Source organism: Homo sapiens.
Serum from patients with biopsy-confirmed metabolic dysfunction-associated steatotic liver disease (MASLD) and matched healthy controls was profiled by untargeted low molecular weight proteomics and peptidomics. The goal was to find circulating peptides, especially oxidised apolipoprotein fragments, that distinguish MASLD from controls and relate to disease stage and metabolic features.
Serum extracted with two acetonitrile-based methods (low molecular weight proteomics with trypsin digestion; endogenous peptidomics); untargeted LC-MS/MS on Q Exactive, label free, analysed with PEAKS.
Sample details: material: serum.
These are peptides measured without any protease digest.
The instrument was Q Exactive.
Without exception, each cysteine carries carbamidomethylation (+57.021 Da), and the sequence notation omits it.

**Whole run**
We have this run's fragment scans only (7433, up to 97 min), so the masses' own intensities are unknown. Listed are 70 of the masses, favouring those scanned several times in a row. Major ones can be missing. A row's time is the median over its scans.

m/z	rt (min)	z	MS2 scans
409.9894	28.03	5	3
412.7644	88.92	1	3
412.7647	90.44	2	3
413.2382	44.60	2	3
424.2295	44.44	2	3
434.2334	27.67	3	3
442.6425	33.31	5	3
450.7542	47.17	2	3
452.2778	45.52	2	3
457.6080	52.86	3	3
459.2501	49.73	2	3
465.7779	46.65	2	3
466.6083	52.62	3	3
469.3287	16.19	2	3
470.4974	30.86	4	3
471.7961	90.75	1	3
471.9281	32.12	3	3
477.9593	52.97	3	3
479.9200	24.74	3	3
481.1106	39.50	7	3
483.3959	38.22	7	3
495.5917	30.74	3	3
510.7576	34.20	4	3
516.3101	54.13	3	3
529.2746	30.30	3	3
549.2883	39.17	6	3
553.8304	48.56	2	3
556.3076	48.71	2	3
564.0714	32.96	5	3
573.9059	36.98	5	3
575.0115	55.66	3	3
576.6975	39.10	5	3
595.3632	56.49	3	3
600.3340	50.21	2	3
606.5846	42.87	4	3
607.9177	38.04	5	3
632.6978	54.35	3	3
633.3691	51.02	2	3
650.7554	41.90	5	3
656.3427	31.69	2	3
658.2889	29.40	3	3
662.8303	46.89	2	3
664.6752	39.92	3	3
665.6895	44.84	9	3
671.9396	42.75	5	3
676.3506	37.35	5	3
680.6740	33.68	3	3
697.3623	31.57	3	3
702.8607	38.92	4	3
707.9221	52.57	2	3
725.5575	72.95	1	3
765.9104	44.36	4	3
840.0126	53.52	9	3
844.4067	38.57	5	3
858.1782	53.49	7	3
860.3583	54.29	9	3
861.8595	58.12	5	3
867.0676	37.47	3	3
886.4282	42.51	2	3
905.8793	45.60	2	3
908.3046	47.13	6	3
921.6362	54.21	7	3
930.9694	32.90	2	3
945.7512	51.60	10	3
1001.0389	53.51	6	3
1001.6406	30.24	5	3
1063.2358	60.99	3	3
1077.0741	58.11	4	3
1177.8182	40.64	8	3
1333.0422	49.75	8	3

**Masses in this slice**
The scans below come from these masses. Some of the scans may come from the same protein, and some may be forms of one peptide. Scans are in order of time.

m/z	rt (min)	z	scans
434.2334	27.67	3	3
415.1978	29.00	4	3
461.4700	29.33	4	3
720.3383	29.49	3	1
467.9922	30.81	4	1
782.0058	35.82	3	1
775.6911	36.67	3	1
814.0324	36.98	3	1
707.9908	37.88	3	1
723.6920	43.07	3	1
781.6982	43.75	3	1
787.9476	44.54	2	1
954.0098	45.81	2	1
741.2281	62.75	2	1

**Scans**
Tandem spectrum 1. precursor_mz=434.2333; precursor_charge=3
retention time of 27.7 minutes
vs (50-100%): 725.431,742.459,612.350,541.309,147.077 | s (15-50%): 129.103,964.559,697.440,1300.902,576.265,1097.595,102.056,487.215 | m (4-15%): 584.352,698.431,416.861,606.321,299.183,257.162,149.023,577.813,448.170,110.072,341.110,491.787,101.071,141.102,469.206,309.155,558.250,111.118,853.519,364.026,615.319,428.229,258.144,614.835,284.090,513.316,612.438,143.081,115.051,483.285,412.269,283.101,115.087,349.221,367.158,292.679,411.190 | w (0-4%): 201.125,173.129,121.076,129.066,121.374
Fragment matches: 725.431: b7 | 147.077: y1 | 129.103: b2 2+ | 964.559: b10-H2O | 697.440: a7 | 576.265: y6 | 1097.595: b11 | 577.813: b12 2+ | 491.787: b10 2+ | 101.071: immonium Q | 558.250: y6-H2O | 428.229: parent-H2O 3+ | 258.144: SLG internal | 129.066: y1-H2O
Shortlist:
- KKGSPQVSLGDGQ (prob. 0.90)
Source protein: Retinitis pigmentosa 1-like 1 protein (RP1L1, Q8IWN7)

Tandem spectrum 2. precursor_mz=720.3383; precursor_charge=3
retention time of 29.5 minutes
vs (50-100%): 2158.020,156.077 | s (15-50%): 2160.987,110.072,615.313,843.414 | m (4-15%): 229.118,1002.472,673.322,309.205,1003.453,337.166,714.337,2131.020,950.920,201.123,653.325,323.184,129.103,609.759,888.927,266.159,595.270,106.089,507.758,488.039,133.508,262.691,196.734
Fragment matches: none
Shortlist: no reliable match

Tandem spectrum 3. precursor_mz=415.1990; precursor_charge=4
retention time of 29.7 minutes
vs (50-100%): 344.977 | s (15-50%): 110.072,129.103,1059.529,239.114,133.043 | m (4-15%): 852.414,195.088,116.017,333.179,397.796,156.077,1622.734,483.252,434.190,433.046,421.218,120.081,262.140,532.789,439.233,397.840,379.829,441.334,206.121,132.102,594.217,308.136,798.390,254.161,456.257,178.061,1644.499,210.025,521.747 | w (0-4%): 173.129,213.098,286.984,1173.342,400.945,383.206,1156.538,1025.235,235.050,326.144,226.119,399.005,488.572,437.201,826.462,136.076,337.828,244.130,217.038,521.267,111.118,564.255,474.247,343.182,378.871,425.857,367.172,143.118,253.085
Fragment matches: 110.072: immonium H | 1059.529: y9 | 239.114: b2 | 133.043: immonium C(cam) | 852.414: b7 | 483.252: b8 2+ | 434.190: y4 | 421.218: b4-H2O | 262.140: y2 | 532.789: b9 2+ | 439.233: b4 | 594.217: y5 | 308.136: b3-H2O | 521.747: y9-NH3 2+ | 326.144: b3 | 244.130: y2-H2O | 521.267: y9-H2O 2+ | 474.247: b8-H2O 2+
Shortlist:
- THSLCPRLVCGDKD (prob. 0.99)
Source protein: Apolipoprotein C-IV (APOC4, P55056)

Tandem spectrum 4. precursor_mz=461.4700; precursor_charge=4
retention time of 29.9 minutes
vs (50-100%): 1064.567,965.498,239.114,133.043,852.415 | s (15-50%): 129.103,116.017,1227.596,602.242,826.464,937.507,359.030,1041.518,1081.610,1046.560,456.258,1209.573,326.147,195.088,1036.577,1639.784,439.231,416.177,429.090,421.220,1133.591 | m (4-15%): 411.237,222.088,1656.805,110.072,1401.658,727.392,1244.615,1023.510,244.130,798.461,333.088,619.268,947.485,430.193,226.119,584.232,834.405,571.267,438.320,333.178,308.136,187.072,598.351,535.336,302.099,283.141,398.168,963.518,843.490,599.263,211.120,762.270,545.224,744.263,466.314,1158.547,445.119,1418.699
Compared with scan 3, the neutral mass is about 185.08 Da heavier. Shared peaks include that scan's b2, b3, b4 and b7. Moved by the same mass: that scan's y4 to 619.268 (y6 here), y9 to 1244.615 (y11 here).
Fragment matches: 1064.567: b9 | 965.498: b8 | 239.114: b2 | 133.043: immonium C(cam) | 852.415: b7 | 1227.596: y11-NH3 | 602.242: y6-NH3 | 937.507: a8 | 1046.560: b9-H2O | 326.147: b3 | 1036.577: a9 | 1639.784: b14 | 439.231: b4 | 416.177: GDKD internal | 421.220: b4-H2O | 411.237: a4 | 110.072: immonium H | 1244.615: y11 | 244.130: DK internal | 333.088: CGD internal | 619.268: y6 | 947.485: b8-H2O | 430.193: y4-NH3 | 834.405: b7-H2O | 571.267: a5 | 308.136: b3-H2O | 187.072: y2-NH3 | 302.099: y3-NH3 | 599.263: b5 | 211.120: a2 | 762.270: y7-NH3 | 545.224: y5-NH3 | 466.314: PRLV internal
Shortlist:
- THSLCPRLVCGDKDQG (prob. 0.99)
Source protein: Apolipoprotein C-IV (APOC4, P55056)

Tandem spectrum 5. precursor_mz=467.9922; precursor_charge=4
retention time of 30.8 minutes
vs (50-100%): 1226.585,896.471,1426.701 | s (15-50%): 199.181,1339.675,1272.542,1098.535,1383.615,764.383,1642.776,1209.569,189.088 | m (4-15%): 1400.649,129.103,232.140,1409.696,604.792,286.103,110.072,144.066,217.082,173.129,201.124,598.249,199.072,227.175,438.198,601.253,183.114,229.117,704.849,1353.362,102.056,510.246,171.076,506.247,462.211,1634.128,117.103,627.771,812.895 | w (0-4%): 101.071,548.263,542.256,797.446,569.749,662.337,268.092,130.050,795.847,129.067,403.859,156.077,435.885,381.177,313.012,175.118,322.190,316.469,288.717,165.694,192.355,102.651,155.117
Fragment matches: 1226.585: y10 | 896.471: y7 | 1426.701: y12 | 199.181: a2 | 1339.675: y11 | 1098.535: y9 | 764.383: y13 2+ | 1642.776: y14 | 1209.569: y10-NH3 | 189.088: TS internal | 232.140: y2 | 604.792: y10-H2O 2+ | 110.072: immonium H | 217.082: DT internal | 173.129: SI-CO internal | 201.124: SI internal | 199.072: DT-H2O internal | 227.175: b2 | 183.114: SI-H2O internal | 229.117: LD internal | 704.849: y12-H2O 2+ | 102.056: immonium E | 171.076: TS-H2O internal | 506.247: y8 2+ | 812.895: y14-H2O 2+ | 101.071: immonium Q | 548.263: y14 3+ | 175.118: y1
Shortlist:
- LLDTSIQSDHREIEGR (prob. 0.99)
Source protein: Proprotein convertase subtilisin/kexin type 9 (PCSK9, Q8NBP7)

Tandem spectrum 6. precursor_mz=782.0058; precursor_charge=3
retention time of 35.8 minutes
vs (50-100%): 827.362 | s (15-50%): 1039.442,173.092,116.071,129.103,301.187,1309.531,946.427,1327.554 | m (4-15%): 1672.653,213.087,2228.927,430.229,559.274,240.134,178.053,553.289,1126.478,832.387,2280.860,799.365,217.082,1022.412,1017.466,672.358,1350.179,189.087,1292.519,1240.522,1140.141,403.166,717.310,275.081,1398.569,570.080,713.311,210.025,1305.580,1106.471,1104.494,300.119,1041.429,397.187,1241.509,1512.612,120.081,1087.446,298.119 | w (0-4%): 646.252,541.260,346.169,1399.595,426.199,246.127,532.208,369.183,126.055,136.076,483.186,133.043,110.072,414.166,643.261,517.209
Fragment matches: 827.362: b6 | 1039.442: b8 | 173.092: y2 | 116.071: y1 | 301.187: y3 | 1309.531: b11-H2O | 946.427: y8 | 1327.554: b11 | 1672.653: b14 | 213.087: PD internal | 2228.927: b19 | 430.229: y4 | 559.274: y5 | 553.289: b4 | 1126.478: b9 | 832.387: y7 | 799.365: a6 | 1022.412: b17 2+ | 1017.466: y9 | 672.358: y6 | 1240.522: b10 | 403.166: CLE internal | 275.081: CN internal | 1398.569: b12 | 713.311: b5 | 1305.580: y12 | 1106.471: b19-NH3 2+ | 1104.494: y10 | 300.119: PDS internal | 397.187: b3 | 1512.612: b13 | 298.119: b2 | 541.260: y5-H2O | 532.208: CLEE internal | 133.043: immonium C(cam) | 517.209: NCLE internal
Shortlist:
- [-17.0265]-QWVRCNPDSNSANCLEEKGP (prob. 0.99)
Source protein: Serglycin (SRGN, P10124)

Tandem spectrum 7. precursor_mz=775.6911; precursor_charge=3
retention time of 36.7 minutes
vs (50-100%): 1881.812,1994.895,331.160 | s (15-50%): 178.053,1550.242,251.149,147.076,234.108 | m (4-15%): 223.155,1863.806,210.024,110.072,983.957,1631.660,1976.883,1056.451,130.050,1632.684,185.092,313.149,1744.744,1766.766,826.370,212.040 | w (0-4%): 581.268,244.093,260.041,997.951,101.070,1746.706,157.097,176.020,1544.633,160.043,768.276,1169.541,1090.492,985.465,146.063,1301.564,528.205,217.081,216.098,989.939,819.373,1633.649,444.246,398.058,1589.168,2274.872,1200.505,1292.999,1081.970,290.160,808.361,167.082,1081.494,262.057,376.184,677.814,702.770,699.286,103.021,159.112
Fragment matches: 1881.812: b17 | 1994.895: b18 | 331.160: y3 | 251.149: b2 | 147.076: y1 | 234.108: y2 | 223.155: a2 | 1863.806: b17-H2O | 110.072: immonium H | 1976.883: b18-H2O | 130.050: y1-NH3 | 185.092: SP internal | 313.149: y3-H2O | 826.370: b8 | 581.268: b5 | 244.093: QD internal | 997.951: b18 2+ | 101.070: immonium Q | 157.097: SP-CO internal | 528.205: PWED internal | 217.081: y2-NH3 | 216.098: y2-H2O | 819.373: b15 2+ | 444.246: y4 | 808.361: b8-H2O | 167.082: SP-H2O internal | 677.814: b13 2+
Shortlist:
- HLSQDTGSPSGMRPWEDLPSQ (prob. 0.99)
Source protein: Coagulation factor V (F5, P12259)

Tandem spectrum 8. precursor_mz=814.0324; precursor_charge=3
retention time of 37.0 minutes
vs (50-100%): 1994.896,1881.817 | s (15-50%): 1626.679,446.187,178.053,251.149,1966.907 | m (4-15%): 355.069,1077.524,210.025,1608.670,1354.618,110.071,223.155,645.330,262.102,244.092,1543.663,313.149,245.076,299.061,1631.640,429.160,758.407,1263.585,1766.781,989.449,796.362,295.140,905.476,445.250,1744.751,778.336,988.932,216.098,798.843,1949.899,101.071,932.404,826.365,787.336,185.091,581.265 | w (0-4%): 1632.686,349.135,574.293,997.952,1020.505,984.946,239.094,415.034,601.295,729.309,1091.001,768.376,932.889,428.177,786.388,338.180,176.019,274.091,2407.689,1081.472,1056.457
Against scan 7, this peptide measures about 115.02 Da heavier. Recurring here: scan 7's b2, b5, b8, b17, b18 and b18 2+. Shifted by that mass: scan 7's y1 to 262.102 (y2 here), y2 to 349.135 (y3 here), y3 to 446.187 (y4 here).
Fragment matches: 1994.896: b18 | 1881.817: b17 | 446.187: y4 | 251.149: b2 | 1966.907: a18 | 1354.618: b13 | 110.071: immonium H | 223.155: a2 | 262.102: y2 | 244.092: y2-H2O | 313.149: PSQ internal | 245.076: y2-NH3 | 429.160: y4-NH3 | 1766.781: b16 | 989.449: b18-NH3 2+ | 295.140: PSQ-H2O internal | 216.098: SQ internal | 101.071: immonium Q | 932.404: b17-H2O 2+ | 826.365: b8 | 185.091: SP internal | 581.265: b5 | 349.135: y3 | 997.952: b18 2+ | 932.889: b17-NH3 2+ | 428.177: y4-H2O | 338.180: b3 | 1081.472: b20-NH3 2+
Shortlist:
- HLSQDTGSPSGMRPWEDLPSQD (prob. 0.90)
Source protein: Coagulation factor V (F5, P12259)

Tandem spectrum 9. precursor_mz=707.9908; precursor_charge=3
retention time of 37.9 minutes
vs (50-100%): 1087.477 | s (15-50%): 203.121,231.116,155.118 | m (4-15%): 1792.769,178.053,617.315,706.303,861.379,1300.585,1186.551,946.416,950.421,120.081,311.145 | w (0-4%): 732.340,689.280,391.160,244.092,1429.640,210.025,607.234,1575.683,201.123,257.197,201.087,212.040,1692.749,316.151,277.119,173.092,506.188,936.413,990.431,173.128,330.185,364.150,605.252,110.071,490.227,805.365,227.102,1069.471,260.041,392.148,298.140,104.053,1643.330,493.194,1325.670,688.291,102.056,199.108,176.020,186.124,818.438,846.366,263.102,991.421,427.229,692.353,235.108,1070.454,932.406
Fragment matches: 1087.477: y9 | 203.121: a2 | 231.116: b2 | 1792.769: y15 | 617.315: y5 | 706.303: y12-H2O 2+ | 861.379: y7 | 1300.585: y11 | 1186.551: y10 | 946.416: y16 2+ | 120.081: immonium F | 732.340: y6 | 391.160: FEN internal | 244.092: EN internal | 1429.640: y12 | 201.123: VT internal | 316.151: VTD internal | 277.119: FE internal | 506.188: DFEN internal | 936.413: b8 | 990.431: y8 | 173.128: VT-CO internal | 330.185: b3 | 364.150: TDF internal | 110.071: immonium H | 490.227: FENV internal | 227.102: PE internal | 1069.471: y9-H2O | 298.140: VTD-H2O internal | 104.053: immonium M | 493.194: TDFE internal | 102.056: immonium E | 199.108: PE-CO internal | 846.366: y14 2+ | 263.102: DF internal | 235.108: DF-CO internal | 1070.454: y9-NH3
Shortlist:
- VMVTDFENVPEEDGTRFH (prob. 0.99)
Source protein: Proprotein convertase subtilisin/kexin type 9 (PCSK9, Q8NBP7)

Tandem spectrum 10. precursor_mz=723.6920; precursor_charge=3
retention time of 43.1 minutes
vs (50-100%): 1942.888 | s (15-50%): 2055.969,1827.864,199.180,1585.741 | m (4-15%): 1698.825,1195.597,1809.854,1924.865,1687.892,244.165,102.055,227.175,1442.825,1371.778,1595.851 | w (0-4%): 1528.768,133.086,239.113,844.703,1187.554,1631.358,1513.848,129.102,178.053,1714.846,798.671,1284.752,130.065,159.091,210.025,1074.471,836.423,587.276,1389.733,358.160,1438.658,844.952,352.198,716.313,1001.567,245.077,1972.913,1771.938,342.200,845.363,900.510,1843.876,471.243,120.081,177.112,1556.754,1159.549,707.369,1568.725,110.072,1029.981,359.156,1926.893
Fragment matches: 1942.888: y15 | 2055.969: y16 | 1827.864: y14 | 199.180: a2 | 1585.741: y12 | 1698.825: y13 | 1809.854: y14-H2O | 1924.865: y15-H2O | 102.055: immonium E | 227.175: b2 | 358.160: IDE internal | 1438.658: y11 | 245.077: y2-NH3 | 342.200: b3 | 471.243: b4 | 120.081: immonium F | 1568.725: y12-NH3 | 359.156: y3
Shortlist:
- IIDELFQDRFFTREPQD (prob. 0.99)
Source protein: Clusterin (CLU, P10909)

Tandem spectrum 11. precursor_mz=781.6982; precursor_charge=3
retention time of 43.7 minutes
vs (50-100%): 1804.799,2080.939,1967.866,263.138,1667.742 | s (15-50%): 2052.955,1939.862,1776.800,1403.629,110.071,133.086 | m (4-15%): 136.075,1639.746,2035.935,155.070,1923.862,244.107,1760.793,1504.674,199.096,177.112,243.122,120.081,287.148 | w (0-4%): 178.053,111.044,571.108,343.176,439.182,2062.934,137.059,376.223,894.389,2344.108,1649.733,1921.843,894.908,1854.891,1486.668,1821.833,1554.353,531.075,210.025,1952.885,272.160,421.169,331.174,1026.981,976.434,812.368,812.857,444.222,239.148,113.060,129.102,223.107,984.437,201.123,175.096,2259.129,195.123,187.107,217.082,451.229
Fragment matches: 1804.799: b14 | 2080.939: b16 | 1967.866: b15 | 263.138: y2 | 1667.742: b13 | 2052.955: a16 | 1939.862: a15 | 1776.800: a14 | 1403.629: b11 | 110.071: immonium H | 136.075: immonium Y | 1639.746: a13 | 1504.674: b12 | 120.081: immonium F | 2062.934: b16-H2O | 376.223: y3 | 894.389: b14-NH3 2+ | 1649.733: b13-H2O | 1486.668: b12-H2O | 984.437: b15 2+ | 217.082: DT internal
Shortlist:
- [-17.0265]-QDRFFTREPQDTYHYLPF (prob. 0.90)
Source protein: Clusterin (CLU, P10909)

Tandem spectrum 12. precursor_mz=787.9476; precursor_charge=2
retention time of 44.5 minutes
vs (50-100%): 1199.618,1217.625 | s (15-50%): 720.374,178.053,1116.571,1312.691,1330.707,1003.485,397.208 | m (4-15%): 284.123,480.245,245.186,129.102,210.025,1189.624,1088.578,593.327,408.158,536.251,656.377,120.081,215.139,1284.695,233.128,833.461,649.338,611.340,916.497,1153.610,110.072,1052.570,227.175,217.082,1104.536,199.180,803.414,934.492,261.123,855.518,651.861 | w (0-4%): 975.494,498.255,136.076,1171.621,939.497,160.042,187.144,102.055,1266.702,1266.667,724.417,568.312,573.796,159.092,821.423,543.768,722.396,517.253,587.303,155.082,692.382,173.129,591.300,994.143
Fragment matches: 1199.618: b11-H2O | 1217.625: b11 | 720.374: b6 | 1116.571: b10 | 1312.691: b12-H2O | 1330.707: b12 | 1003.485: b9 | 397.208: PGEL internal | 284.123: PGE internal | 245.186: y2 | 1189.624: a11 | 1088.578: a10 | 408.158: b3 | 536.251: b4 | 656.377: b6-CH4SO | 215.139: LT internal | 233.128: a2 | 649.338: b5 | 611.340: PGELTI internal | 1052.570: b10-CH4SO | 227.175: y2-H2O | 261.123: b2 | 855.518: y8 | 975.494: a9 | 498.255: PGELT internal | 136.076: immonium Y | 939.497: b9-CH4SO | 187.144: LT-CO internal | 102.055: immonium E | 1266.702: b12-CH4SO | 722.396: b13 2+ | 155.082: PG internal | 692.382: a6
Shortlist:
- PYM[+15.9949]KLAPGELTIIL (prob. 0.99)
Source protein: Apolipoprotein B-100 (APOB, P04114)

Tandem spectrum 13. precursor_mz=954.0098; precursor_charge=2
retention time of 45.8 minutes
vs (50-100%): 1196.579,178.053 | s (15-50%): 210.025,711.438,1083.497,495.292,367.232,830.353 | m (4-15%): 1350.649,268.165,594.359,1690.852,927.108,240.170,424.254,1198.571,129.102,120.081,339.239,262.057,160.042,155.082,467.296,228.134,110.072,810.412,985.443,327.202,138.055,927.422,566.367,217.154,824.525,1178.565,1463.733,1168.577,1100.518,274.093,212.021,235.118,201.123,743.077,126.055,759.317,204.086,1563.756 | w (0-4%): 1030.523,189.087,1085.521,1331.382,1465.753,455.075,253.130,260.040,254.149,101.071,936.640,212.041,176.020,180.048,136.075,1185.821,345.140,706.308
Fragment matches: 1196.579: b12 | 711.438: y8 | 1083.497: b11 | 495.292: PGIVGA internal | 367.232: PGVI internal | 830.353: b8 | 1350.649: b14 | 268.165: IPG internal | 1690.852: b18 | 424.254: PGIVG internal | 228.134: VGA internal | 810.412: b17 2+ | 327.202: y4-H2O | 217.154: y2 | 824.525: y9 | 1178.565: b12-H2O | 1463.733: b15 | 1168.577: a12 | 759.317: b7 | 254.149: PGV internal
Shortlist:
- KEGEEADAPGVIPGIVGAVV (prob. 0.90)
Source protein: CD99 antigen (CD99, P14209)

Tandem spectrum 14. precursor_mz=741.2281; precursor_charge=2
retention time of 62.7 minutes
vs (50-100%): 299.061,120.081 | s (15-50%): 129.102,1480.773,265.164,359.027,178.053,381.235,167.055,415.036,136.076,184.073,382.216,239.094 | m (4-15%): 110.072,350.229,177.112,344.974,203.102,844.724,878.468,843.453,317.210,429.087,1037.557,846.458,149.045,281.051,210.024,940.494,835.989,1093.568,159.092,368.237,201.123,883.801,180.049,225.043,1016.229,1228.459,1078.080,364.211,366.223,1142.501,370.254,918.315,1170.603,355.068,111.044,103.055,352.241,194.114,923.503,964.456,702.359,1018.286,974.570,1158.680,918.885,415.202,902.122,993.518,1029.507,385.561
Fragment matches: none
Shortlist: not identified

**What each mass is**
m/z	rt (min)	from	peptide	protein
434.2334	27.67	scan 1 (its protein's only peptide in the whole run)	KKGSPQVSLGDGQ	RP1L1 (rests on one peptide)
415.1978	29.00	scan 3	THSLCPRLVCGDKD	APOC4
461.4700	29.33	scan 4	THSLCPRLVCGDKDQG	APOC4
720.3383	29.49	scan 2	unlabelled	-
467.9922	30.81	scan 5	LLDTSIQSDHREIEGR	PCSK9
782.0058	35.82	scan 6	[-17.0265]-QWVRCNPDSNSANCLEEKGP	SRGN
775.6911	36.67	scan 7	HLSQDTGSPSGMRPWEDLPSQ	F5
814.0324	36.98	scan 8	HLSQDTGSPSGMRPWEDLPSQD	F5
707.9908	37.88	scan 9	VMVTDFENVPEEDGTRFH	PCSK9
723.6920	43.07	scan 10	IIDELFQDRFFTREPQD	CLU
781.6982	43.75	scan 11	[-17.0265]-QDRFFTREPQDTYHYLPF	CLU
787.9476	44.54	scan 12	PYM[+15.9949]KLAPGELTIIL	APOB
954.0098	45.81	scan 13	KEGEEADAPGVIPGIVGAVV	CD99
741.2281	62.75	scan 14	unlabelled	-

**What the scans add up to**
- Scans 3 and 4: 2 peptides of Apolipoprotein C-IV (APOC4, P55056). These scans cover residues 112-127 of its 127 residues.
- Scans 5 and 9: 2 peptides of Proprotein convertase subtilisin/kexin type 9 (PCSK9, Q8NBP7). These scans cover residues 184-217 of its 692 residues.
- Scans 7 and 8: 2 peptides of Coagulation factor V (F5, P12259). These scans cover residues 893-914 of its 2224 residues.
- Scans 10 and 11: 2 peptides of Clusterin (CLU, P10909). These scans cover residues 186-209 of its 449 residues.